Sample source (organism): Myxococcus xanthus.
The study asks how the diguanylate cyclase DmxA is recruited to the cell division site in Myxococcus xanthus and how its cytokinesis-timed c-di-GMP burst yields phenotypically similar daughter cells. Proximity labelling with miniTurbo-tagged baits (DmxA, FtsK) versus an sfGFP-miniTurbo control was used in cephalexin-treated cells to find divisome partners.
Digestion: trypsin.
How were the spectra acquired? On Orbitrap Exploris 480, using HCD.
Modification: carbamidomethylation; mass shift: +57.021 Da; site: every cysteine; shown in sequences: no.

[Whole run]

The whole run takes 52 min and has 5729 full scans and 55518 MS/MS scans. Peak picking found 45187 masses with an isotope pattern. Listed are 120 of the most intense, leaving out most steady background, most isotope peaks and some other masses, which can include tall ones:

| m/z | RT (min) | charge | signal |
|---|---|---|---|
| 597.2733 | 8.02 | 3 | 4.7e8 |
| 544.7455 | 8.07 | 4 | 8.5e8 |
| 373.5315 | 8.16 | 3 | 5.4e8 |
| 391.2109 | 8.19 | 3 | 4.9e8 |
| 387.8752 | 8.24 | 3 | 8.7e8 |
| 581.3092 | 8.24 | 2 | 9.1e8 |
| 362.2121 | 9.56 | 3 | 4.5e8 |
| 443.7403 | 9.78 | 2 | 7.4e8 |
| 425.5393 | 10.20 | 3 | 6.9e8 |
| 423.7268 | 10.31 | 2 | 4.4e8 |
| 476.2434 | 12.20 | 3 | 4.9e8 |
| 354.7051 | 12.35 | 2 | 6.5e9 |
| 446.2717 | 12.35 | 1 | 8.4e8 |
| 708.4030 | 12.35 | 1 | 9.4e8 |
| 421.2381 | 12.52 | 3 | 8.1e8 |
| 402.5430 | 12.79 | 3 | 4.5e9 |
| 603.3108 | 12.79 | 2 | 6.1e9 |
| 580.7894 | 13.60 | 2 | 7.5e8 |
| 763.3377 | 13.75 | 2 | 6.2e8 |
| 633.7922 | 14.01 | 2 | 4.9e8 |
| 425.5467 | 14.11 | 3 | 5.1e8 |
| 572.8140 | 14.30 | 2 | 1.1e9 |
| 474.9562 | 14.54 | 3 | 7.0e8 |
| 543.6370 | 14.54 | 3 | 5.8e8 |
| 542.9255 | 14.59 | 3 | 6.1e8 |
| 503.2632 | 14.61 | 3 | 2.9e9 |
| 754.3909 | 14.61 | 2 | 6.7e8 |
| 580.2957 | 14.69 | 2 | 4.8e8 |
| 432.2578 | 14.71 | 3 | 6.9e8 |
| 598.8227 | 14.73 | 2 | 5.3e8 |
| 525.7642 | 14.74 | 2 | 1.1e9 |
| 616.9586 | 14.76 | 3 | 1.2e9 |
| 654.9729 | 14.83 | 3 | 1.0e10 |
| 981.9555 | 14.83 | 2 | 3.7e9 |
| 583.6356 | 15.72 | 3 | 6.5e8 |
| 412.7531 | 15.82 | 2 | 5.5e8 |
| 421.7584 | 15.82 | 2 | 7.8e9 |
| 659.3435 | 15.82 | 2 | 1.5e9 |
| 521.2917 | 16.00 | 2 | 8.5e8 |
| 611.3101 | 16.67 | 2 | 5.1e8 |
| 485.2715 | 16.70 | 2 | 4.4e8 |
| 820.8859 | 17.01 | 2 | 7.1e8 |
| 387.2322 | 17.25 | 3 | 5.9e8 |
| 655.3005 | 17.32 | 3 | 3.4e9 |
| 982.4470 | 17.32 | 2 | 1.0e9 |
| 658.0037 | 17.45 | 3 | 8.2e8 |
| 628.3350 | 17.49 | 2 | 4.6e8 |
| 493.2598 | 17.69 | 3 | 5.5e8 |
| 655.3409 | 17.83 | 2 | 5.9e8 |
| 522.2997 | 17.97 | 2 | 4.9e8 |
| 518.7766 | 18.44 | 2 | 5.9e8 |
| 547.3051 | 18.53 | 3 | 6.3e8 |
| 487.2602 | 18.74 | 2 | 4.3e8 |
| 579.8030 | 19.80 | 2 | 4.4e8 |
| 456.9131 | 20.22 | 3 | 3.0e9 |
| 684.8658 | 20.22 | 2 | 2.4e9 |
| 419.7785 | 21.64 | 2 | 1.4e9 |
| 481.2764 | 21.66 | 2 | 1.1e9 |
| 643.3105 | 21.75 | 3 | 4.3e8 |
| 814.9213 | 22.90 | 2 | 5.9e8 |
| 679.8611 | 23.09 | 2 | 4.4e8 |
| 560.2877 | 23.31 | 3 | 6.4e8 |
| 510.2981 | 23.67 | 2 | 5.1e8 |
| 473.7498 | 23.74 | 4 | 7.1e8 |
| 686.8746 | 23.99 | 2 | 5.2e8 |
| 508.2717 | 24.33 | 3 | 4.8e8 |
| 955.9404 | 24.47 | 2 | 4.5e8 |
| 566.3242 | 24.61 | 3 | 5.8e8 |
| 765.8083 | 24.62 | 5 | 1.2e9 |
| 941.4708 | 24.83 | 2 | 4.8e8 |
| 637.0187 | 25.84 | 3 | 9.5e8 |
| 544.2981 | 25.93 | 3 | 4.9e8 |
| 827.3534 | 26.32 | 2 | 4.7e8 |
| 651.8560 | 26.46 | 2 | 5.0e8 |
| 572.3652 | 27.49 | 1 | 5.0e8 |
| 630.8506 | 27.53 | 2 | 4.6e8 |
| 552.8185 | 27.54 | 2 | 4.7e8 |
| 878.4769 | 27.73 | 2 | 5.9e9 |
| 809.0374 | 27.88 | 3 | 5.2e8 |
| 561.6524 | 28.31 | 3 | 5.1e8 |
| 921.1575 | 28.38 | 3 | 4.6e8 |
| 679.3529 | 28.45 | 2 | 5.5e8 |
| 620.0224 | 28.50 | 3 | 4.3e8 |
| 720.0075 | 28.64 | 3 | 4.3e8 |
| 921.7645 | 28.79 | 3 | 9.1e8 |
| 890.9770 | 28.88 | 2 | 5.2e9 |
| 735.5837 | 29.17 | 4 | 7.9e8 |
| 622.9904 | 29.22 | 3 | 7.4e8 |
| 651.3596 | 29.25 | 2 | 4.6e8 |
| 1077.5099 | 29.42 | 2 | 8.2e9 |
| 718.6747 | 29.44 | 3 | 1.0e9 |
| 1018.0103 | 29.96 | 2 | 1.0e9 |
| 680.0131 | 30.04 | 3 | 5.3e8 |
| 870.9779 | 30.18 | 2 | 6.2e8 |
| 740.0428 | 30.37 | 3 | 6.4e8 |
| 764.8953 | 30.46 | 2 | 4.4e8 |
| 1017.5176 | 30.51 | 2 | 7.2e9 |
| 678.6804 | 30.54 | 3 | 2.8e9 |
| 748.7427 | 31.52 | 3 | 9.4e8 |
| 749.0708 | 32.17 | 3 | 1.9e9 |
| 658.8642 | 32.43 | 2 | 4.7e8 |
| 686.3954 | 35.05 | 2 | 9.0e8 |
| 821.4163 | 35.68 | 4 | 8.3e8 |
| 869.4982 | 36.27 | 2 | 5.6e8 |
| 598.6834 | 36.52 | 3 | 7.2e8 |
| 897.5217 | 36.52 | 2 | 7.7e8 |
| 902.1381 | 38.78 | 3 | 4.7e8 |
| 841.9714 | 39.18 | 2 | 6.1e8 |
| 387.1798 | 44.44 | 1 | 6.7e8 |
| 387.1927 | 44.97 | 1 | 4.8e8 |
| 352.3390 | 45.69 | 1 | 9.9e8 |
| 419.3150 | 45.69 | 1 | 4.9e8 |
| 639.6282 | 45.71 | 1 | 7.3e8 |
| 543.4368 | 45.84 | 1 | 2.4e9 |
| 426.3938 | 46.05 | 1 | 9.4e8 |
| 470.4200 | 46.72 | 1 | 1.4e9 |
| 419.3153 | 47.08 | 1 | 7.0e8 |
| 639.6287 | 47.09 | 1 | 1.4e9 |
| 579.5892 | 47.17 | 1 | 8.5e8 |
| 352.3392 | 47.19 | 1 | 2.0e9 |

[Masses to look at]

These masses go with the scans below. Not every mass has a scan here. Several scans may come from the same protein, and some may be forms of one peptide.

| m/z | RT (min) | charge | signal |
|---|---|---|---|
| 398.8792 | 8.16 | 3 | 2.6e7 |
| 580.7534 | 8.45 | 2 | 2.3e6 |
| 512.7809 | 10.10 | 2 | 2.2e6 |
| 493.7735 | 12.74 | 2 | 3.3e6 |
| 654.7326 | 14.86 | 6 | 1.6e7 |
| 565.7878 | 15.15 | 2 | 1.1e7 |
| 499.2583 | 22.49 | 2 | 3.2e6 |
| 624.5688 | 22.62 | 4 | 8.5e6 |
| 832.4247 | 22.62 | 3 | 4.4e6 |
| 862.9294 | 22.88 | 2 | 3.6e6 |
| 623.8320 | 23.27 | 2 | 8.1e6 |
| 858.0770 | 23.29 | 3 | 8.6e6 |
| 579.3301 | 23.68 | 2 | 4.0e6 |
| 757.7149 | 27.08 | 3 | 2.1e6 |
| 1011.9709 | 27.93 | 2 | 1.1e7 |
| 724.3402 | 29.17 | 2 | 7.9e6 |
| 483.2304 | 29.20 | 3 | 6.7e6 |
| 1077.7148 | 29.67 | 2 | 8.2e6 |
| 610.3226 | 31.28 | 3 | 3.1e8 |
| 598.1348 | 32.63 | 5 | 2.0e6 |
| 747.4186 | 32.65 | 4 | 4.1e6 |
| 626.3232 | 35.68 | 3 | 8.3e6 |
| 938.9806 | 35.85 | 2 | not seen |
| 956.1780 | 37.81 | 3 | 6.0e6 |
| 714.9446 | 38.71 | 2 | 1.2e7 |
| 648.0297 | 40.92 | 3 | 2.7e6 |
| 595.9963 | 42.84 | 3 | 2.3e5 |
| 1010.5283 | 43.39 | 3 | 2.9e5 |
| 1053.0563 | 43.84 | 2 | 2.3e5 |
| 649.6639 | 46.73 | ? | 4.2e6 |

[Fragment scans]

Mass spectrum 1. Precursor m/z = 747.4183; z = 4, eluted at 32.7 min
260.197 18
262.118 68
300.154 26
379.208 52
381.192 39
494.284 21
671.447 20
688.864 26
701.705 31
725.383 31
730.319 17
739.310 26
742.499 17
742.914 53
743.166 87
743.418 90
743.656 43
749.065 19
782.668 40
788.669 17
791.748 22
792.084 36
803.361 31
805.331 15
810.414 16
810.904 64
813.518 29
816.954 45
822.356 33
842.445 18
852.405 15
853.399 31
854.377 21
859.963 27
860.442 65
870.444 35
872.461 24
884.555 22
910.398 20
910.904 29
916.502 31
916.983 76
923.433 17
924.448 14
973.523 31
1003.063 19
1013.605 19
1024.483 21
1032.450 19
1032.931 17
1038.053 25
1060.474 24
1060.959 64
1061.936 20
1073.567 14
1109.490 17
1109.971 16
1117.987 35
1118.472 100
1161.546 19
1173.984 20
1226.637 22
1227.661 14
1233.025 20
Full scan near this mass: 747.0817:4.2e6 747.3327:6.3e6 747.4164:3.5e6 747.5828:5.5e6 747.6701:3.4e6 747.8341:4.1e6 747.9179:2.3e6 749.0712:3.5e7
Peak annotations: 260.197 [y2+ +IK]; 671.447 [y7+]; 813.518 [y9+ +AA]; 884.555 [y10+ +A]; 1013.605 [y11+ +E]; 816.954 [y17++]; 870.444 [b7+]; 1226.637 [b11+]; 701.705 [b19+++]; 725.383 [b20+++ +A]; 749.065 [b21+++ +A]; 791.748 [b23+++ +AG]; 859.963 [b16-NH3++]; 742.914 [precursor-H2O++++]; 743.166 [precursor-NH3++++]; 743.418 [precursor-NH3++++ isotope]; 792.084 [b23+++ isotope]
First choice: TSERPLWIGSVKPNIGHTEAAAGIAGLIK, 90%
Source protein: Polyketide synthase type I (MXAN_4300, Q1D4E8)
Likely also present: GFGFITQDGGGEDVFCHHTAINMDGFR, charge 4, m/z 747.08; its peaks: 262.118 [b3+]; 379.208 [y3+]; 852.405 [y7+]; 1024.483 [y9+]; 1161.546 [y10+]

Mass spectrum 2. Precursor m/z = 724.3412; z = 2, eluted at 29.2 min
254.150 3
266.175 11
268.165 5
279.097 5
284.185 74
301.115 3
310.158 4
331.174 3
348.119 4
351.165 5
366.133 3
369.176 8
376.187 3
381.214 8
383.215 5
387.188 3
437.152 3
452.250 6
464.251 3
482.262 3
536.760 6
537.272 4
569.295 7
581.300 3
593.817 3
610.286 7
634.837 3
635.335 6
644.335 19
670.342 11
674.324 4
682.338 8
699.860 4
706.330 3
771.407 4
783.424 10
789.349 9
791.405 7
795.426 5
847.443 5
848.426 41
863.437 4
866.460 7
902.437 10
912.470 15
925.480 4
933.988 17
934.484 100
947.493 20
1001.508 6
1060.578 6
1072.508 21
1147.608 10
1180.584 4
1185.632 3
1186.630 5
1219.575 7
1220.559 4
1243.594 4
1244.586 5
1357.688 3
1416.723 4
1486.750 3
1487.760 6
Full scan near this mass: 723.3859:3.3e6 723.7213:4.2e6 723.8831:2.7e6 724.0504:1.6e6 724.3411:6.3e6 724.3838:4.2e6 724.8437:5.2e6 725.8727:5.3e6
Peak annotations: 383.215 [y3+ +HAR]; 569.295 [y4+ +W]; 670.342 [y5+ +T]; 783.424 [y6+ +L]; 912.470 [y7+ +E]; 1072.508 [y8+ +C]; 536.760 [y8++]; 1219.575 [y9+ +F]; 610.286 [y9++]; 376.187 [b3+ +DLF]
First choice: DLFCELTWHAR, 99%
Source protein: Polyketide synthase type I (MXAN_4300, Q1D4E8)

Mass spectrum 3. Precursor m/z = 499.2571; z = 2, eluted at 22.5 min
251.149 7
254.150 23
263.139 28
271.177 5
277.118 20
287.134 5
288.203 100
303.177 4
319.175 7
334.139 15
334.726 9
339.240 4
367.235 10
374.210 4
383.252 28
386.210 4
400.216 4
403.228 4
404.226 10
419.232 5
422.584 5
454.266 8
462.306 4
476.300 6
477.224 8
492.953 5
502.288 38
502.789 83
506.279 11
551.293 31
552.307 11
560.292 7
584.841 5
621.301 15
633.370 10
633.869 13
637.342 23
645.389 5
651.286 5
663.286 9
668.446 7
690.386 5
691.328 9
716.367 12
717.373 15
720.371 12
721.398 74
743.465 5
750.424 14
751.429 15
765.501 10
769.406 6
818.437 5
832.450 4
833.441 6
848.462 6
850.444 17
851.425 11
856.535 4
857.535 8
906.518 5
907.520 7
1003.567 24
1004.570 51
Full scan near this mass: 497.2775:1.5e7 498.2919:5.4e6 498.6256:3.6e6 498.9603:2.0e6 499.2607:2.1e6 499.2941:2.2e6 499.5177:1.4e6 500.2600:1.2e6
Peak annotations: 303.177 [y3+ +GAR]; 404.226 [y4+ +T]; 551.293 [y5+ +F]; 721.398 [y7+ +GL]; 850.444 [y8+ +E]; 277.118 [b2+ +FE]; 334.139 [b3+ +G]; 386.210 [y4-H2O+]
First choice: FEGLFTGAR, 99%
Source protein: Polyketide synthase type I (MXAN_4300, Q1D4E8)
Likely also present: KVYVPGVLHPDLR, charge 3, m/z 498.29; its peaks: 288.203 [y2+]; 403.228 [y3+]; 637.342 [y5+]; 750.424 [y6+]; 906.518 [y8+]; 1003.567 [y9+]

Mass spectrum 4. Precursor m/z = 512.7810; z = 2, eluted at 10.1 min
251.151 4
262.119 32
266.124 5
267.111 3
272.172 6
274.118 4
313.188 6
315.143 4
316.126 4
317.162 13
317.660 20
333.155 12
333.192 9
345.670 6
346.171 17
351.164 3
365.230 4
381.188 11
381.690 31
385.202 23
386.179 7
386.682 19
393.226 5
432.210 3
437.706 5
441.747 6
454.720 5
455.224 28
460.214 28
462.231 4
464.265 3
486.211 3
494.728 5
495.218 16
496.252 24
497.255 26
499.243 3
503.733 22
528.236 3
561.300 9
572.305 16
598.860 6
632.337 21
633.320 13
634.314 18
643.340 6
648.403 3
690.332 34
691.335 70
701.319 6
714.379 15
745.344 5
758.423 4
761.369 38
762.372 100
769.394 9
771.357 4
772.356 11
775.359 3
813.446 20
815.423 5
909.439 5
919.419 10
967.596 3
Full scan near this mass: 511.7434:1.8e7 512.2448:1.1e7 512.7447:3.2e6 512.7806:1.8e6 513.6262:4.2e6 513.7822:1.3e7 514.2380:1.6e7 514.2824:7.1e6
Peak annotations: 462.231 [y4+]; 561.300 [y5+ +V]; 632.337 [y6+ +A]; 769.394 [y7+ +H]; 385.202 [y7++]; 441.747 [y8++ +L]; 393.226 [b4+]; 464.265 [b5+ +A]; 365.230 [a4+]
First choice: AALHAVTEGR, 90%
Source protein: Polyketide synthase type I (MXAN_4300, Q1D4E8)
Likely also present: NFAGHYSAR, charge 2, m/z 511.74; its peaks: 262.119 [b2+]; 333.155 [b3+]; 496.252 [y4+]; 690.332 [y6+]; 761.369 [y7+]

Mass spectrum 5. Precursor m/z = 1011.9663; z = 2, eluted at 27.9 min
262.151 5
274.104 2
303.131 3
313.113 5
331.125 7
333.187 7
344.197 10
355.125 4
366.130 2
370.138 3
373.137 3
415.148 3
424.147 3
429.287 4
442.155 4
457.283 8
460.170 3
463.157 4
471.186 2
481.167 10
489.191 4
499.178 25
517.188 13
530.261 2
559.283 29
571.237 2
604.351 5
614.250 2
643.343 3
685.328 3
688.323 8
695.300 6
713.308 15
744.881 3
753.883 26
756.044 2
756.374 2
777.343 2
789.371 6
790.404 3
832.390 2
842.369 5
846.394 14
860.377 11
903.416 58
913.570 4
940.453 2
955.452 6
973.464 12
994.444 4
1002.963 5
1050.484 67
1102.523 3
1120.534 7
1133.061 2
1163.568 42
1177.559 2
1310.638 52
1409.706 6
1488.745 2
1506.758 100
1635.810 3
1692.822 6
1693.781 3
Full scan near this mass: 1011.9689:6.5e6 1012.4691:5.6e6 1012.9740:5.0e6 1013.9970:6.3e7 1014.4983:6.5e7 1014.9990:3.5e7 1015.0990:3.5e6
Peak annotations: 262.151 [y2+ +SR]; 333.187 [y3+ +A]; 559.283 [y5+ +PE]; 688.323 [y6+ +E]; 789.371 [y7+ +T]; 846.394 [y8+ +G]; 903.416 [y9+ +G]; 1050.484 [y10+ +F]; 1163.568 [y11+ +L]; 1310.638 [y12+ +F]; 1409.706 [y13+ +V]; 1506.758 [y14+ +P]; 753.883 [y14++]; 1635.810 [y15+ +E]; 1692.822 [y16+ +G]; 331.125 [b4+]; 517.188 [b6+ +GE]; 713.308 [b8+ +PV]; 860.377 [b9+ +F]; 973.464 [b10+ +L]; 1120.534 [b11+ +F]; 1177.559 [b12+ +G]; 1488.745 [y14-H2O+]; 744.881 [y14-H2O++]; 313.113 [b4-H2O+]; 370.138 [b5-H2O+]; 499.178 [b6-H2O+]; 695.300 [b8-H2O+]; 842.369 [b9-H2O+]; 955.452 [b10-H2O+]; 1102.523 [b11-H2O+]; 303.131 [a4+]; 489.191 [a6+]; 1002.963 [precursor-H2O++]; 274.104 [int(SGE)]; 344.197 [int(PVF)]; 373.137 [int(GEGE)]; 457.283 [int(PVFL)]; 604.351 [int(PVFLF)]
First choice: GSGEGEPVFLFGGTEPEASR, 90%
Source protein: Polyketide synthase type I (MXAN_4300, Q1D4E8)

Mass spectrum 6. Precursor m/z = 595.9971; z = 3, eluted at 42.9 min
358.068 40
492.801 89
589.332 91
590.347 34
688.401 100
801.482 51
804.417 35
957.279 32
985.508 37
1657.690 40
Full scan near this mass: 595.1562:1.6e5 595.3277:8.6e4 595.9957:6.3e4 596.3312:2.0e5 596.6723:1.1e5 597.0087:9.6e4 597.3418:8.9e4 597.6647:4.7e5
Peak annotations: 589.332 [y5+]; 688.401 [y6+ +V]; 801.482 [y7+ +L]; 985.508 [b10+]
First choice: IDIEPAAFGALVTELAR, 60%
Source protein: Polyketide synthase type I (MXAN_4300, Q1D4E8), if the peptide is right

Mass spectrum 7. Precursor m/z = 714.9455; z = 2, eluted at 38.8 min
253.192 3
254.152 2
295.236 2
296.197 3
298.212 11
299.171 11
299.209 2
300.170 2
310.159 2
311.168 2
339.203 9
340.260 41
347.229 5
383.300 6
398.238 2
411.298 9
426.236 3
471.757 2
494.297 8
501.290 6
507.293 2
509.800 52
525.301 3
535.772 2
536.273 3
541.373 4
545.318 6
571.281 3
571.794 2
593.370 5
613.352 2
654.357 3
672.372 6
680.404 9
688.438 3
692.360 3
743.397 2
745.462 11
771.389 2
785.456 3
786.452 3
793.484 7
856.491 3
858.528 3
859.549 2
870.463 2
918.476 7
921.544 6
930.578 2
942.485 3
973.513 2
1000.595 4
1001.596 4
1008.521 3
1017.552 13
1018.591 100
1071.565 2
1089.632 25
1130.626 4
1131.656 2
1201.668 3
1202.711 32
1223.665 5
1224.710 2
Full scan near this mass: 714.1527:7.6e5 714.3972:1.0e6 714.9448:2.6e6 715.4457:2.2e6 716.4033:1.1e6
Peak annotations: 347.229 [y3+ +LSK]; 494.297 [y4+ +F]; 593.370 [y5+ +V]; 680.404 [y6+ +S]; 793.484 [y7+ +L]; 921.544 [y8+ +Q]; 1018.591 [y9+ +P]; 509.800 [y9++]; 1089.632 [y10+ +A]; 545.318 [y10++]; 1202.711 [y11+ +L]; 340.260 [b3+ +LIL]; 411.298 [b4+ +A]; 501.290 [y9-NH3++]; 383.300 [a4+]; 298.212 [int(ILA)]; 339.203 [int(PQL)]; 426.236 [int(PQLS)]; 525.301 [int(PQLSV)]; 672.372 [int(PQLSVF)]
First choice: LILAPQLSVFLSK, 99%
Source protein: Polyketide synthase type I (MXAN_4300, Q1D4E8)

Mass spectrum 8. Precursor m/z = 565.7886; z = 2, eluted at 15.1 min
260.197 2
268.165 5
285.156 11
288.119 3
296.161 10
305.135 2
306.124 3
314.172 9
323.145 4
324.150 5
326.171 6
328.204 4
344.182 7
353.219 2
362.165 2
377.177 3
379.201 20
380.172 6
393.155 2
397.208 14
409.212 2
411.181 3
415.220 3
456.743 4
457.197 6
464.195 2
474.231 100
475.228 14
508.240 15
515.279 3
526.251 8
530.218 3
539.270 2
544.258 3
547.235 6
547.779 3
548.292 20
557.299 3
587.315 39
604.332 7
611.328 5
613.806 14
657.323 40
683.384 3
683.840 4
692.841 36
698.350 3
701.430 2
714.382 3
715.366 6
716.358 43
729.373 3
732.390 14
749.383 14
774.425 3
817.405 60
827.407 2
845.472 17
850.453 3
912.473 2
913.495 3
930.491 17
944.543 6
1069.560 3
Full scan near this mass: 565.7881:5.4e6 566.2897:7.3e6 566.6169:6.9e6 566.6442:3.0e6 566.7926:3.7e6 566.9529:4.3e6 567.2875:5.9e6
Peak annotations: 377.177 [y3+ +SDR]; 474.231 [y4+ +P]; 587.315 [y5+ +I]; 716.358 [y6+ +E]; 817.405 [y7+ +T]; 930.491 [y8+ +L]; 314.172 [b3+ +EAL]; 415.220 [b4+ +T]; 544.258 [b5+ +E]; 285.156 [y5-H2O++]; 698.350 [y6-H2O+]; 912.473 [y8-H2O+]; 456.743 [y8-H2O++]; 296.161 [b3-H2O+]; 397.208 [b4-H2O+]; 526.251 [b5-H2O+]; 326.171 [int(LTE-H2O)]; 344.182 [int(LTE)]
First choice: EALTEIPSDR, 99%
Source protein: Polyketide synthase type I (MXAN_4300, Q1D4E8)
Likely also present: ANVLQESQLK, charge 2, m/z 565.31; its peaks: 260.197 [y2+]; 604.332 [y5+]; 732.390 [y6+]; 845.472 [y7+]; 944.543 [y8+]

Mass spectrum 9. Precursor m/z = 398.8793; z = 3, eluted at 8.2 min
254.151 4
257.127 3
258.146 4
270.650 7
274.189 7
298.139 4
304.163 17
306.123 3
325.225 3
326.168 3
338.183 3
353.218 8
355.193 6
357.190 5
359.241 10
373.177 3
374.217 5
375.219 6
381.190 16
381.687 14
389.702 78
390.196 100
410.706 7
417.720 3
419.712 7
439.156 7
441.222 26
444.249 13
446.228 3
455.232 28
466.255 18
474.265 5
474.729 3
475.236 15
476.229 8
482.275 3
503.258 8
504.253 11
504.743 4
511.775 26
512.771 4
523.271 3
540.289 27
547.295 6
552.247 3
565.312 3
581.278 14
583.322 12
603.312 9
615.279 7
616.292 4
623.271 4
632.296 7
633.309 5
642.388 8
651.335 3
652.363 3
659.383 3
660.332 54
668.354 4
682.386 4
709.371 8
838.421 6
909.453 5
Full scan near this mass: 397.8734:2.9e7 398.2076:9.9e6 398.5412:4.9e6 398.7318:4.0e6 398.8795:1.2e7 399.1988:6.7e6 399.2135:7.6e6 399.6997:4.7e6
Peak annotations: 466.255 [y4+]; 581.278 [y5+ +D]; 709.371 [y6+ +K]; 355.193 [y6++]; 838.421 [y7+ +E]; 419.712 [y7++]; 909.453 [y8+ +A]; 455.232 [y8++]; 511.775 [y9++ +L]; 547.295 [y10++ +A]; 410.706 [y7-H2O++]; 446.228 [y8-H2O++]; 503.258 [y9-NH3++]
First choice: TALAEKDGPHR, 99%
Source protein: Polyketide synthase type I (MXAN_4300, Q1D4E8)
Likely also present: HGEDLAR, charge 2, m/z 399.20; its peaks: 359.241 [y3+]; 439.156 [b4+]; 474.265 [y4+]; 552.247 [b5+]; 603.312 [y5+]; 660.332 [y6+]

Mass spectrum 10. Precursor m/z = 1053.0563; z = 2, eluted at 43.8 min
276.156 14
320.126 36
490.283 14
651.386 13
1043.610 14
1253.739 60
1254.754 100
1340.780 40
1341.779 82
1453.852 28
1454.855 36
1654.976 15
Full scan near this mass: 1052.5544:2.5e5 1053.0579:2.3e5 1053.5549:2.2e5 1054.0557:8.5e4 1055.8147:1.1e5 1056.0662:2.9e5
Peak annotations: 276.156 [y2+ +EK]; 490.283 [y4+ +TI]; 1043.610 [y9+]; 1253.739 [y11+ +PL]; 1340.780 [y12+ +S]; 1453.852 [y13+ +L]; 320.126 [b3+ +DGF]; 651.386 [int(PLQQAL)]; 1341.779 [y12+ isotope]; 1454.855 [y13+ isotope]
First choice: DGFMAELSPLQQALLTIEK picked at isotope +1, 90%
Source protein: Polyketide synthase type I (MXAN_4300, Q1D4E8)

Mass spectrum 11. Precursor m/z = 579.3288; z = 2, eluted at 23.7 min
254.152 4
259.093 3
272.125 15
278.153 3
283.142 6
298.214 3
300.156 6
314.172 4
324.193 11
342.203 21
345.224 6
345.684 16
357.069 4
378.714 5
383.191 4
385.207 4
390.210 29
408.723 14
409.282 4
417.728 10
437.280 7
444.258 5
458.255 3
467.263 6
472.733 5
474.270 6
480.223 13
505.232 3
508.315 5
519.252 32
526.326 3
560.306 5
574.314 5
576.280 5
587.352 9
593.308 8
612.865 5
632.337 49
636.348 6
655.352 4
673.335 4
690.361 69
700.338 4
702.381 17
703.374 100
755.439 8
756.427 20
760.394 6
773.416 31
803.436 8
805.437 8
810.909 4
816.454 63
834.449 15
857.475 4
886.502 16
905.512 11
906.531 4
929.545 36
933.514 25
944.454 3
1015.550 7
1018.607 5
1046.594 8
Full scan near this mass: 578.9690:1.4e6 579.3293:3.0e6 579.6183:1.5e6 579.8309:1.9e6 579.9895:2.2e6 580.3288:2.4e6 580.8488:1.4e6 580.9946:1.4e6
Peak annotations: 390.210 [y4+]; 519.252 [y5+ +E]; 632.337 [y6+ +L]; 703.374 [y7+ +A]; 816.454 [y8+ +L]; 929.545 [y9+ +L]; 342.203 [b3+ +EVL]; 526.326 [b5+ +LA]; 324.193 [b3-H2O+]; 437.280 [b4-H2O+]; 508.315 [b5-H2O+]; 298.214 [int(LLA)]; 300.156 [int(LEG)]; 314.172 [int(ALE)]
First choice: EVLLALEGSAR, 99%
Source protein: Polyketide synthase type I (MXAN_4300, Q1D4E8)

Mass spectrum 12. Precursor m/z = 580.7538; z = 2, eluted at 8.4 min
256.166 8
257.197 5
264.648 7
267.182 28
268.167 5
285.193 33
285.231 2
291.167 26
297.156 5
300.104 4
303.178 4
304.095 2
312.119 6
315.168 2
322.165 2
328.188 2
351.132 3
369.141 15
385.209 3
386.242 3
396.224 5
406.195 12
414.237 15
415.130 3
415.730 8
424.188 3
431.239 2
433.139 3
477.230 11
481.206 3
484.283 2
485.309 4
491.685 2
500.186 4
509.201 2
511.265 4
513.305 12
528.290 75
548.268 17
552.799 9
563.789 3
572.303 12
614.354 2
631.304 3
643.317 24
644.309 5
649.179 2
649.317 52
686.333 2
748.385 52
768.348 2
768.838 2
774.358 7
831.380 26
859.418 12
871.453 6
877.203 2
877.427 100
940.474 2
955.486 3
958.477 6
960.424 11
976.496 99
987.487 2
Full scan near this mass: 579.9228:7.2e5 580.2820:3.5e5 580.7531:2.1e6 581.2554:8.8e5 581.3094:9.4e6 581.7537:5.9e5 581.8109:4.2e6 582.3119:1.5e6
Peak annotations: 303.178 [y2+ +QR]; 431.239 [y3+ +Q]; 528.290 [y4+ +P]; 643.317 [y5+ +D]; 322.165 [y5++]; 774.358 [y6+ +M]; 831.380 [y7+ +G]; 960.424 [y8+ +E]; 511.265 [y4-NH3+]; 312.119 [b3-H2O+]; 369.141 [b4-H2O+]; 500.186 [b5-H2O+]; 304.095 [int(GMD)]; 433.139 [int(EGMD)]
First choice: EAEGMDPQQR, 99%
Source protein: Polyketide synthase type I (MXAN_4300, Q1D4E8)
Likely also present: GKVEVTAADGSK, charge 2, m/z 581.31; its peaks: 285.193 [b3+]; 291.167 [y3+]; 406.195 [y4+]; 414.237 [b4+]; 477.230 [y5+]; 513.305 [b5+]; 548.268 [y6+]; 614.354 [b6+]; 649.317 [y7+]; 748.385 [y8+]; 871.453 [b9+]; 877.427 [y9+]; 976.496 [y10+]

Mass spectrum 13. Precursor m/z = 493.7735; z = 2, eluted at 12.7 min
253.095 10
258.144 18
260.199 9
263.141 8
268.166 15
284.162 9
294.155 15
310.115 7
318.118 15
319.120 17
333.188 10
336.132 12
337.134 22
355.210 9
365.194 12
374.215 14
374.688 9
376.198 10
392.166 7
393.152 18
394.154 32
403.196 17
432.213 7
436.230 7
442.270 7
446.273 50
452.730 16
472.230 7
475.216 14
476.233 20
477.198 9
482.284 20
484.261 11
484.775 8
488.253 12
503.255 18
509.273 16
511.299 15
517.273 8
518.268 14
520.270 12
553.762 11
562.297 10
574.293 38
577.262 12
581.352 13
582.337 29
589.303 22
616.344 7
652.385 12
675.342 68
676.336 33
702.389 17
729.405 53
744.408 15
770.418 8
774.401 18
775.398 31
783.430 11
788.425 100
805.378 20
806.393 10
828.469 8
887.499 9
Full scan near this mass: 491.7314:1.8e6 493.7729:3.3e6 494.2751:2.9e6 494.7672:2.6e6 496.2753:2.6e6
Peak annotations: 355.210 [y3+ +HAK]; 511.299 [y5+ +GV]; 582.337 [y6+ +A]; 729.405 [y7+ +F]; 828.469 [y8+ +V]; 258.144 [b3+ +TGV]; 376.198 [b8-H2O++]; 484.775 [precursor-H2O++]
First choice: TGVFAGVHAK, 90%
Source protein: Polyketide synthase type I (MXAN_4300, Q1D4E8)
Likely also present: VVLTAEGAAR, charge 2, m/z 493.78; its peaks: 374.215 [y4+]; 503.255 [y5+]; 574.293 [y6+]; 675.342 [y7+]; 788.425 [y8+]; 887.499 [y9+]

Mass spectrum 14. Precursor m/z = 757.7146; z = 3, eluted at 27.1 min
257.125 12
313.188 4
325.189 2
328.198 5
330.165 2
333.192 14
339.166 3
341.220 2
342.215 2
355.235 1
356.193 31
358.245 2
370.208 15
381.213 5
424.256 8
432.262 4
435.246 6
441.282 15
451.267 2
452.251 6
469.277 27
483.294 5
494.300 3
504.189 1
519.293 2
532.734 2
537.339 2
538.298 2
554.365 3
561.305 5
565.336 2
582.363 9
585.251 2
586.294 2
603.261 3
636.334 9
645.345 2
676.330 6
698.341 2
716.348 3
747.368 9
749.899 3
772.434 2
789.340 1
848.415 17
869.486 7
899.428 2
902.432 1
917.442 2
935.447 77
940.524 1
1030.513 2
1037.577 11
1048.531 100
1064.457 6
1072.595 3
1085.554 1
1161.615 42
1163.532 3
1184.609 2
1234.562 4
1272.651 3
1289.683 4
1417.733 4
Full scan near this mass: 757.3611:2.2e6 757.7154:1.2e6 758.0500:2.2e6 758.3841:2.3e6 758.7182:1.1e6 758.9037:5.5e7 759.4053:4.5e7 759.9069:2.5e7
Peak annotations: 772.434 [y7+]; 869.486 [y8+ +P]; 435.246 [y8++]; 940.524 [y9+ +A]; 1037.577 [y10+ +P]; 519.293 [y10++]; 1064.457 [b8+]; 532.734 [b8++]; 1163.532 [b9+ +V]; 1234.562 [b10+ +A]
First choice: ERYWWDGAVAPAPSSVQPVR, 90%
Source protein: Polyketide synthase type I (MXAN_4300, Q1D4E8)

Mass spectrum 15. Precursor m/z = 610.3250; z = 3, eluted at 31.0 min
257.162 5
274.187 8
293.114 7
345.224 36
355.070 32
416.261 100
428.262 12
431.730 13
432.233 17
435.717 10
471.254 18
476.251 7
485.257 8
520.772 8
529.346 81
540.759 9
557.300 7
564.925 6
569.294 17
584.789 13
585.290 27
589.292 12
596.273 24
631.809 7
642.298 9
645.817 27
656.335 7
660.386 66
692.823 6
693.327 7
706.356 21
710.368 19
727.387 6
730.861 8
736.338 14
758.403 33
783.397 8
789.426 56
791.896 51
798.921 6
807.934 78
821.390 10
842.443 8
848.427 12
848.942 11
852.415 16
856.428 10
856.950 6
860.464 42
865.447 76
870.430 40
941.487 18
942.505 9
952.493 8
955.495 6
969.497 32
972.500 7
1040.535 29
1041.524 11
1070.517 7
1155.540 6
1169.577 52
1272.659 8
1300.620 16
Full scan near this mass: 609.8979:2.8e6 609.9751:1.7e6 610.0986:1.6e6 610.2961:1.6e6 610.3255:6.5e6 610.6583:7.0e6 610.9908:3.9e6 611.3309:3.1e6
Peak annotations: 274.187 [y2+ +VR]; 345.224 [y3+ +A]; 416.261 [y4+ +A]; 529.346 [y5+ +L]; 660.386 [y6+ +M]; 789.426 [y7+ +E]; 860.464 [y8+ +A]; 1272.659 [y12+]; 758.403 [y14++ +SR]; 807.934 [y15++ +V]; 865.447 [y16++ +D]; 557.300 [b5+]; 783.397 [b7+ +PE]; 870.430 [b8+ +S]; 435.717 [b8++]; 969.497 [b9+ +V]; 485.257 [b9++]; 1040.535 [b10+ +A]; 520.772 [b10++]; 1169.577 [b11+ +E]; 585.290 [b11++]; 1300.620 [b12+ +M]; 257.162 [y2-NH3+]; 942.505 [y9-NH3+]; 798.921 [y15-H2O++]; 852.415 [b8-H2O+]; 476.251 [b9-H2O++]; 642.298 [b12-NH3++]
First choice: VDVSRPESVAEMLAAVR, 99%
Source protein: Polyketide synthase type I (MXAN_4300, Q1D4E8)
Likely also present: NKDFTDRDAQVLGLSTDSEFVHHAWR, charge 5, m/z 609.70; its peaks: 432.233 [y3+]; 569.294 [y4+]; 706.356 [y5+]; 952.493 [y7+]

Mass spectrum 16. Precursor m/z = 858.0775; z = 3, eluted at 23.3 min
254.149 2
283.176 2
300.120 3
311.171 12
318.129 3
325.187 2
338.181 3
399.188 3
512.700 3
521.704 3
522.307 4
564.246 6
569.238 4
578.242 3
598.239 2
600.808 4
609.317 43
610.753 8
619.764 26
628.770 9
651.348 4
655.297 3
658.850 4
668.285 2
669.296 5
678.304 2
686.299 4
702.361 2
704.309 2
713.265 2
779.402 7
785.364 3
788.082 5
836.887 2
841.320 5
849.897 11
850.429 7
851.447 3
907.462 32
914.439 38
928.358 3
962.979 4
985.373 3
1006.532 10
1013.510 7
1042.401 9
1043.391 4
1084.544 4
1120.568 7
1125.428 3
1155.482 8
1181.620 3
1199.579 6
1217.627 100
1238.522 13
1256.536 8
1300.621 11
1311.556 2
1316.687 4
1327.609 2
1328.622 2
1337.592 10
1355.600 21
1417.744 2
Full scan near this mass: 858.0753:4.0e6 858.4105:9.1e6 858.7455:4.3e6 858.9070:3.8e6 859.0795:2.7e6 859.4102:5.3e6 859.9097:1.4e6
Peak annotations: 338.181 [y2+ +YR]; 522.307 [y4+ +AL]; 651.348 [y5+ +E]; 779.402 [y6+ +Q]; 907.462 [y8+ +GA]; 1006.532 [y9+ +V]; 1120.568 [y10+ +N]; 1217.627 [y11+ +P]; 609.317 [y11++]; 1316.687 [y12+ +V]; 658.850 [y12++]; 1417.744 [y13+ +T]; 598.239 [b6+]; 713.265 [b7+ +D]; 841.320 [b9+ +GA]; 928.358 [b10+ +S]; 985.373 [b11+ +G]; 1042.401 [b12+ +G]; 521.704 [b12++]; 1155.482 [b13+ +L]; 578.242 [b13++]; 1256.536 [b14+ +T]; 628.770 [b14++]; 1355.600 [b15+ +V]; 678.304 [b15++]; 600.808 [y11-NH3++]; 512.700 [b12-H2O++]; 569.238 [b13-H2O++]; 1238.522 [b14-H2O+]; 619.764 [b14-H2O++]; 1337.592 [b15-H2O+]; 669.296 [b15-H2O++]; 1327.609 [a15+]; 311.171 [int(VPN)]; 1328.622 [a15+ isotope]
First choice: GTGMNHDGASGGLTVPNVGAQEALYR, 99%
Source protein: Polyketide synthase type I (MXAN_4300, Q1D4E8)
Likely also present: TESVTDAVPDVMEAPR, charge 2, m/z 858.91; its peaks: 318.129 [b3+]; 702.361 [y6+]; 704.309 [b7+]; 914.439 [y8+]; 1013.510 [y9+]; 1084.544 [y10+]; 1199.579 [y11+]; 1300.621 [y12+]

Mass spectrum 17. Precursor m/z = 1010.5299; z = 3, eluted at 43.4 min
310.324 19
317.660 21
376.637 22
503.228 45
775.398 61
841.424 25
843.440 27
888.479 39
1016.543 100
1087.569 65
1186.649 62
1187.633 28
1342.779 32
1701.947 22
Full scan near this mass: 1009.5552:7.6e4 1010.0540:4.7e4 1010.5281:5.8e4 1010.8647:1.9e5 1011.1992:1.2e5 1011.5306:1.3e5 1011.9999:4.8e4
Peak annotations: 775.398 [y7+]; 888.479 [y8+ +L]; 1016.543 [y10+ +GA]; 1087.569 [y11+ +A]; 1186.649 [y12+ +V]; 503.228 [b5+]; 841.424 [b9+]
First choice: ACGLTPAAVSGFGVGALSAGVVAGALSVEDAVR, 60%
Source protein: Polyketide synthase type I (MXAN_4300, Q1D4E8), if the peptide is right

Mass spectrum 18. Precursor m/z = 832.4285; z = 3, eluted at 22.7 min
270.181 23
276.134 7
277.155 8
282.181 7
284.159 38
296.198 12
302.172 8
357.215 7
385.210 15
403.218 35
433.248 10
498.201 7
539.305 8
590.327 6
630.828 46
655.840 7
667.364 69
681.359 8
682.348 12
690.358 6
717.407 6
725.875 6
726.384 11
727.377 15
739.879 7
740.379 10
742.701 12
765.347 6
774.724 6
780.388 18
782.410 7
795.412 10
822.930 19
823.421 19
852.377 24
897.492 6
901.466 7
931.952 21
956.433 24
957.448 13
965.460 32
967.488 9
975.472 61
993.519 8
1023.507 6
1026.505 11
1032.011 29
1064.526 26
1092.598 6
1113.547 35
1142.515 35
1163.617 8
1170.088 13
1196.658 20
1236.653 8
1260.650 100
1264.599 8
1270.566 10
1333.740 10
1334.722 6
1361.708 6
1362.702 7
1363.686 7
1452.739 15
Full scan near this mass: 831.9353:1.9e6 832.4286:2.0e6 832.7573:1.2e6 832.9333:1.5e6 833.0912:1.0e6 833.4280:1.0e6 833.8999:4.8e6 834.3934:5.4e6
Peak annotations: 590.327 [y5+]; 727.377 [y6+ +H]; 897.492 [y8+ +GL]; 1452.739 [y13+]; 795.412 [y14++ +H]; 931.952 [y17++ +GSE]; 975.472 [y18++ +S]; 1032.011 [y19++ +L]; 1113.547 [y20++ +Y]; 742.701 [y20+++]; 1170.088 [y21++ +I]; 270.181 [b3+ +GVI]; 433.248 [b4+ +Y]; 1023.507 [y19-NH3++]
First choice: GVIYLSGSEHPESLEGLHTSVQR, 90%
Source protein: Polyketide synthase type I (MXAN_4300, Q1D4E8)

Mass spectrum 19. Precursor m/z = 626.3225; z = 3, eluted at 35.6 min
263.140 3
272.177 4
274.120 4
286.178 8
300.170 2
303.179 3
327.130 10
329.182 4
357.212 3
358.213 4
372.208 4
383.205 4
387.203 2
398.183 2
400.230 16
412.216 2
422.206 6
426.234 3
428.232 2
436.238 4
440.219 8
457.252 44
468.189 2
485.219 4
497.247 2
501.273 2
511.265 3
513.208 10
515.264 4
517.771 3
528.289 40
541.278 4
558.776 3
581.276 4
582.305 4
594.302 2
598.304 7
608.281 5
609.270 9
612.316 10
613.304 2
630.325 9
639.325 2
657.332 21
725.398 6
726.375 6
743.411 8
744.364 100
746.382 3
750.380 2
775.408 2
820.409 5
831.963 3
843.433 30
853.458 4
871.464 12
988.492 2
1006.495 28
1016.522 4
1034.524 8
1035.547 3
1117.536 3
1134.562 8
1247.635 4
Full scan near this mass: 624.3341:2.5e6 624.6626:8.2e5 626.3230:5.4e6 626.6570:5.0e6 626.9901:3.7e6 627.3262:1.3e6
Peak annotations: 303.179 [y3+ +GAR]; 400.230 [y4+ +P]; 457.252 [y5+ +G]; 528.289 [y6+ +A]; 657.332 [y7+ +E]; 744.364 [y8+ +S]; 843.433 [y9+ +V]; 1006.495 [y10+ +Y]; 1134.562 [y11+ +Q]; 1247.635 [y12+ +L]; 286.178 [b3+ +TLA]; 357.212 [b4+ +A]; 630.325 [b6+ +SW]; 743.411 [b7+ +L]; 871.464 [b8+ +Q]; 1034.524 [b9+ +Y]; 383.205 [y4-NH3+]; 440.219 [y5-NH3+]; 511.265 [y6-NH3+]; 639.325 [y7-H2O+]; 988.492 [y10-H2O+]; 1117.536 [y11-NH3+]; 558.776 [y11-H2O++]; 426.234 [b5-H2O+]; 612.316 [b6-H2O+]; 725.398 [b7-H2O+]; 853.458 [b8-H2O+]; 1016.522 [b9-H2O+]; 263.140 [int(YV)]; 272.177 [int(WL-CO)]; 274.120 [int(SW)]; 300.170 [int(WL)]; 387.203 [int(SWL)]; 428.232 [int(WLQ)]; 515.264 [int(SWLQ)]
First choice: TLAASWLQYVSEAGPGAR, 99%
Source protein: Polyketide synthase type I (MXAN_4300, Q1D4E8)

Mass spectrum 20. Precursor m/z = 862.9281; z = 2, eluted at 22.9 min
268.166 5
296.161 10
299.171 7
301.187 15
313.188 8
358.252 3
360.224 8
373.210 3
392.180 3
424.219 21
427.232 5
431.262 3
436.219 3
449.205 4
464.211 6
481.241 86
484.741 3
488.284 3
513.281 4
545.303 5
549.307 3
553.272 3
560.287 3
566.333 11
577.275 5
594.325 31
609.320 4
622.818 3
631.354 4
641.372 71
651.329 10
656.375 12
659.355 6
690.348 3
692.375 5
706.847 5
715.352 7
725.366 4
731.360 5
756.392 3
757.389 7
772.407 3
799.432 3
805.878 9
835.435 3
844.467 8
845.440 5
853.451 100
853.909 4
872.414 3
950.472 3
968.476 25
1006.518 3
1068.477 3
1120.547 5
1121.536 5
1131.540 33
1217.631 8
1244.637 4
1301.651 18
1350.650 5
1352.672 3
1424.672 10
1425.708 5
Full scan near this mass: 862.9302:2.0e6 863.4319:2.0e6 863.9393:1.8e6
Peak annotations: 301.187 [y3+ +PGK]; 641.372 [y6+ +PSR]; 756.392 [y7+ +D]; 853.451 [y8+ +P]; 427.232 [y8++]; 968.476 [y9+ +D]; 484.741 [y9++]; 1131.540 [y10+ +Y]; 1244.637 [y11+ +L]; 622.818 [y11++]; 1301.651 [y12+ +G]; 651.329 [y12++]; 715.352 [y13++ +Q]; 296.161 [b3+ +[-17.0265]-QAL]; 424.219 [b4+ +Q]; 481.241 [b5+ +G]; 594.325 [b6+ +L]; 757.389 [b7+ +Y]; 872.414 [b8+ +D]; 1424.672 [b13+]; 835.435 [y8-H2O+]; 950.472 [y9-H2O+]; 706.847 [y13-NH3++]; 464.211 [b5-NH3+]; 268.166 [a3+]; 566.333 [a6+]; 299.171 [int(LQG)]; 313.188 [int(ALQ)]; 392.180 [int(LYD)]; 449.205 [int(GLYD)]; 553.272 [int(PDPSR)]
First choice: [-17.0265]-QALQGLYDPDPSRPGK, 90%
Source protein: Polyketide synthase type I (MXAN_4300, Q1D4E8)

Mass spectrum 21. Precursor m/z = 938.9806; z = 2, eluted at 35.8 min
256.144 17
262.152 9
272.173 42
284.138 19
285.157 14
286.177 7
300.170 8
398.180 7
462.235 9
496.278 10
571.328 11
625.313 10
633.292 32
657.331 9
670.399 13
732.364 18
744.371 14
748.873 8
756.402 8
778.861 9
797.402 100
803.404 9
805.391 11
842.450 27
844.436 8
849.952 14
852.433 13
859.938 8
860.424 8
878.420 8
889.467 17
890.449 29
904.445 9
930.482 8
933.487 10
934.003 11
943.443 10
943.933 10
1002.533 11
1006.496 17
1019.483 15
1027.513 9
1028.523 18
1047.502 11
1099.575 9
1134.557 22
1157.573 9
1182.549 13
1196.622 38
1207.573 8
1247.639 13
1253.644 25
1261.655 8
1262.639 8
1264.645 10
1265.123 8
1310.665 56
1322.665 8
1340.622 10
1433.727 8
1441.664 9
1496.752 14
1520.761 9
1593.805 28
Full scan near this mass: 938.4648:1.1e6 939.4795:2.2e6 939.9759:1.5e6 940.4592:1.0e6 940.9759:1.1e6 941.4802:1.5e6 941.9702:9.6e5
Same neutral mass as scan 19, in a different charge state and at about the same time. Shared peaks include scan 19's b3+, y7+, y8+, y10+, y11+ and y12+.
Peak annotations: 657.331 [y7+]; 744.371 [y8+ +S]; 1006.496 [y10+ +YV]; 1134.557 [y11+ +Q]; 1247.639 [y12+ +L]; 1433.727 [y13+ +W]; 1520.761 [y14+ +S]; 286.177 [b3+ +TLA]; 930.482 [precursor-NH3++]
First choice: TLAASWLQYVSEAGPGAR, 90%
Source protein: Polyketide synthase type I (MXAN_4300, Q1D4E8)

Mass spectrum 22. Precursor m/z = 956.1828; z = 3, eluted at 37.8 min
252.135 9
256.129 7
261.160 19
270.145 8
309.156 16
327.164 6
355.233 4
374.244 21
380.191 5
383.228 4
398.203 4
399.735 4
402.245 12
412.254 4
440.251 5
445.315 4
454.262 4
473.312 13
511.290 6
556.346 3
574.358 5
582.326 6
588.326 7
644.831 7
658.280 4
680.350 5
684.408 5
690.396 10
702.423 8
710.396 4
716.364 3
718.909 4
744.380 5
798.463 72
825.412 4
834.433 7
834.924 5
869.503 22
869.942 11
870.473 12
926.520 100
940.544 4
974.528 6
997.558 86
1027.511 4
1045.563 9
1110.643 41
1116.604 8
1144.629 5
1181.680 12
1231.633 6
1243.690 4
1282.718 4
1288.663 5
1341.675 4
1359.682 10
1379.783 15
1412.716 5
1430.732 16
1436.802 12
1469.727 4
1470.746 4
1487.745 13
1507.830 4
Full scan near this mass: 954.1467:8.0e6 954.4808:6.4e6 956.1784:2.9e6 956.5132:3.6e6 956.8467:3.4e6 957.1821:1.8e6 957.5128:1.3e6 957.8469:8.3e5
Peak annotations: 402.245 [y4+]; 588.326 [y5+ +W]; 798.463 [y7+ +PL]; 399.735 [y7++]; 869.503 [y8+ +A]; 926.520 [y9+ +G]; 997.558 [y10+ +A]; 1110.643 [y11+ +I]; 1181.680 [y12+ +A]; 1282.718 [y13+ +T]; 1379.783 [y14+ +P]; 690.396 [y14++]; 1436.802 [y15+ +G]; 718.909 [y15++]; 1507.830 [y16+ +A]; 261.160 [b2+ +LF]; 374.244 [b3+ +L]; 473.312 [b4+ +V]; 574.358 [b5+ +T]; 702.423 [b6+ +Q]; 974.528 [b9+ +GSQ]; 1045.563 [b10+ +A]; 1116.604 [b11+ +A]; 1231.633 [b12+ +D]; 1288.663 [b13+ +G]; 1359.682 [b14+ +A]; 1430.732 [b15+ +A]; 1487.745 [b16+ +G]; 710.396 [y15-NH3++]; 556.346 [b5-H2O+]; 684.408 [b6-H2O+]; 1341.675 [b14-H2O+]; 1412.716 [b15-H2O+]; 1469.727 [b16-H2O+]; 445.315 [a4+]; 252.135 [int(PTA-H2O)]; 256.129 [int(GPT)]; 270.145 [int(PTA)]; 327.164 [int(AGPT)]; 383.228 [int(PTAI)]; 511.290 [int(PTAIAG)]
First choice: LFLVTQGSQAADGAAGPTAIAGAPLWGLGR, 99%
Source protein: Polyketide synthase type I (MXAN_4300, Q1D4E8)

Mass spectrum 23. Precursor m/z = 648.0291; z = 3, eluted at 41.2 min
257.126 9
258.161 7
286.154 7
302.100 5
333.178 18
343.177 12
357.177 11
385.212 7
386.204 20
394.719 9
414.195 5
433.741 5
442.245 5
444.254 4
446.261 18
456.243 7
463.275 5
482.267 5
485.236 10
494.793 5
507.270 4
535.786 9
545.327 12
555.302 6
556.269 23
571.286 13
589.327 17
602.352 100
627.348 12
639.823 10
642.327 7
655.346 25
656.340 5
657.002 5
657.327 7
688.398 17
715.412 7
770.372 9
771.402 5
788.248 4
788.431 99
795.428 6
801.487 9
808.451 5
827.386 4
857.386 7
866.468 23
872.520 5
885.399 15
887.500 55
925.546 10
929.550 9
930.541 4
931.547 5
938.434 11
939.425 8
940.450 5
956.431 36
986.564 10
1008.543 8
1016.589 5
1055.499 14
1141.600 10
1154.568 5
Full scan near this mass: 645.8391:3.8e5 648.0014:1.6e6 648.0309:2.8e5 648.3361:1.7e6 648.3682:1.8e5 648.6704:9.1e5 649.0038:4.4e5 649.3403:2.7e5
Peak annotations: 589.327 [y5+]; 688.398 [y6+ +V]; 801.487 [y7+ +L]; 872.520 [y8+ +A]; 929.550 [y9+ +G]; 385.212 [b3+ +RID]; 627.348 [b5+ +IE]; 795.428 [b7+ +PA]; 866.468 [b8+ +A]; 433.741 [b8++]; 507.270 [b9++ +F]; 535.786 [b10++ +G]; 1141.600 [b11+ +A]
First choice: RIDIEPAAFGALVTELAR, 99%
Source protein: Polyketide synthase type I (MXAN_4300, Q1D4E8)
Likely also present: DLQQAVDDAVVWGVLDAK, charge 3, m/z 648.00; its peaks: 333.178 [y3+]; 357.177 [b3+]; 446.261 [y4+]; 485.236 [b4+]; 545.327 [y5+]; 556.269 [b5+]; 602.352 [y6+]; 655.346 [b6+]; 770.372 [b7+]; 788.431 [y7+]; 885.399 [b8+]; 887.500 [y8+]; 956.431 [b9+]; 986.564 [y9+]; 1055.499 [b10+]; 1154.568 [b11+]

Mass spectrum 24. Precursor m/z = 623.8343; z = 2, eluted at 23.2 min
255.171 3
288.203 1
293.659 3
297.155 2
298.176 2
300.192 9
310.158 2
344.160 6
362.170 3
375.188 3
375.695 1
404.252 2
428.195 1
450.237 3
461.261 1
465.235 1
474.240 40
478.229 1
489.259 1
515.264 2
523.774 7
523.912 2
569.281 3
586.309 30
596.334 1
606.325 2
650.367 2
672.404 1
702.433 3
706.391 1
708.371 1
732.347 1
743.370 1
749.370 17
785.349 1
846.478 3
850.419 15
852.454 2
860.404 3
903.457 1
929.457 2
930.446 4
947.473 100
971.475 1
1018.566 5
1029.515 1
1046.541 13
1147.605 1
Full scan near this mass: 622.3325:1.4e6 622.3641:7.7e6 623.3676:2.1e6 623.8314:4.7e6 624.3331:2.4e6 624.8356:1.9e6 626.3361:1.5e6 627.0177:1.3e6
Peak annotations: 489.259 [y3+ +WQR]; 586.309 [y4+ +P]; 749.370 [y5+ +Y]; 375.188 [y5++]; 850.419 [y6+ +T]; 947.473 [y7+ +P]; 474.240 [y7++]; 1046.541 [y8+ +V]; 523.774 [y8++]; 300.192 [b3+ +TVV]; 569.281 [y4-NH3+]; 732.347 [y5-NH3+]; 929.457 [y7-H2O+]; 930.446 [y7-NH3+]; 465.235 [y7-H2O++]; 1029.515 [y8-NH3+]; 515.264 [y8-NH3++]; 298.176 [int(VPT)]; 344.160 [int(PTY-H2O)]; 362.170 [int(PTY)]
First choice: TVVPTYPWQR, 99%
Source protein: Polyketide synthase type I (MXAN_4300, Q1D4E8)

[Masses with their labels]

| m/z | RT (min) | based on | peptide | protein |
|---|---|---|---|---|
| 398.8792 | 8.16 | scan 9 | TALAEKDGPHR | Polyketide synthase type I (Q1D4E8) |
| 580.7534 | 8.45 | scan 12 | EAEGMDPQQR | Polyketide synthase type I (Q1D4E8) |
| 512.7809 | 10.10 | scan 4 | AALHAVTEGR | Polyketide synthase type I (Q1D4E8) |
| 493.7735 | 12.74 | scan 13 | TGVFAGVHAK | Polyketide synthase type I (Q1D4E8) |
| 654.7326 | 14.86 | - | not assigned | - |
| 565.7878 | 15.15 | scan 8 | EALTEIPSDR | Polyketide synthase type I (Q1D4E8) |
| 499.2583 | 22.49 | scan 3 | FEGLFTGAR | Polyketide synthase type I (Q1D4E8) |
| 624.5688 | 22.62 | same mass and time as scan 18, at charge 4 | GVIYLSGSEHPESLEGLHTSVQR | Polyketide synthase type I (Q1D4E8) |
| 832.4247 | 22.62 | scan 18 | GVIYLSGSEHPESLEGLHTSVQR | Polyketide synthase type I (Q1D4E8) |
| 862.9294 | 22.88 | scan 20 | [-17.0265]-QALQGLYDPDPSRPGK | Polyketide synthase type I (Q1D4E8) |
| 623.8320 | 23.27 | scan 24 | TVVPTYPWQR | Polyketide synthase type I (Q1D4E8) |
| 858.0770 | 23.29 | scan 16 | GTGMNHDGASGGLTVPNVGAQEALYR | Polyketide synthase type I (Q1D4E8) |
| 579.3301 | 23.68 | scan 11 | EVLLALEGSAR | Polyketide synthase type I (Q1D4E8) |
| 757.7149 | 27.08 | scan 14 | ERYWWDGAVAPAPSSVQPVR | Polyketide synthase type I (Q1D4E8) |
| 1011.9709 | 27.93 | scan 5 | GSGEGEPVFLFGGTEPEASR | Polyketide synthase type I (Q1D4E8) |
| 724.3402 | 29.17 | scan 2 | DLFCELTWHAR | Polyketide synthase type I (Q1D4E8) |
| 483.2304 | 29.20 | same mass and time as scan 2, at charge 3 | DLFCELTWHAR | Polyketide synthase type I (Q1D4E8) |
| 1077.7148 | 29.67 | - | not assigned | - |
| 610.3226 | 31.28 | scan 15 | VDVSRPESVAEMLAAVR | Polyketide synthase type I (Q1D4E8) |
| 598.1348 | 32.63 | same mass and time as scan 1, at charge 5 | TSERPLWIGSVKPNIGHTEAAAGIAGLIK | Polyketide synthase type I (Q1D4E8) |
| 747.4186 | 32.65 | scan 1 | TSERPLWIGSVKPNIGHTEAAAGIAGLIK | Polyketide synthase type I (Q1D4E8) |
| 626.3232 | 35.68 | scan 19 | TLAASWLQYVSEAGPGAR | Polyketide synthase type I (Q1D4E8) |
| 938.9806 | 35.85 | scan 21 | TLAASWLQYVSEAGPGAR | Polyketide synthase type I (Q1D4E8) |
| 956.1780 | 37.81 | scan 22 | LFLVTQGSQAADGAAGPTAIAGAPLWGLGR | Polyketide synthase type I (Q1D4E8) |
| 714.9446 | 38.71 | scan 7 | LILAPQLSVFLSK | Polyketide synthase type I (Q1D4E8) |
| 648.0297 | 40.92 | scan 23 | RIDIEPAAFGALVTELAR | Polyketide synthase type I (Q1D4E8) |
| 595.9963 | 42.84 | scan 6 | IDIEPAAFGALVTELAR (uncertain) | Polyketide synthase type I (Q1D4E8), if the peptide is right |
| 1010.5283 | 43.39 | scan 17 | ACGLTPAAVSGFGVGALSAGVVAGALSVEDAVR (uncertain) | Polyketide synthase type I (Q1D4E8), if the peptide is right |
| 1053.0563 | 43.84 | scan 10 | DGFMAELSPLQQALLTIEK picked at isotope +1 | Polyketide synthase type I (Q1D4E8) |
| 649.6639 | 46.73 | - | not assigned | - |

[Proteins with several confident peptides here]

- Scans 1, 2, 3, 4, 5, 7, 8, 9, 10, 11, 12, 13, 14, 15, 16, 18, 19, 20, 21, 22, 23 and 24: 21 peptides of Polyketide synthase type I (MXAN_4300, Q1D4E8). These scans cover residues 6-24, 68-93, 119-128, 153-162, 238-250, 300-325, 368-396, 433-443, 490-507, 538-547, 555-574, 788-796, 798-827, 833-843, 905-927, 950-979, 992-1009, 1109-1125 and 1315-1325 of its 1422 residues. Scans 6 and 17 may belong here too.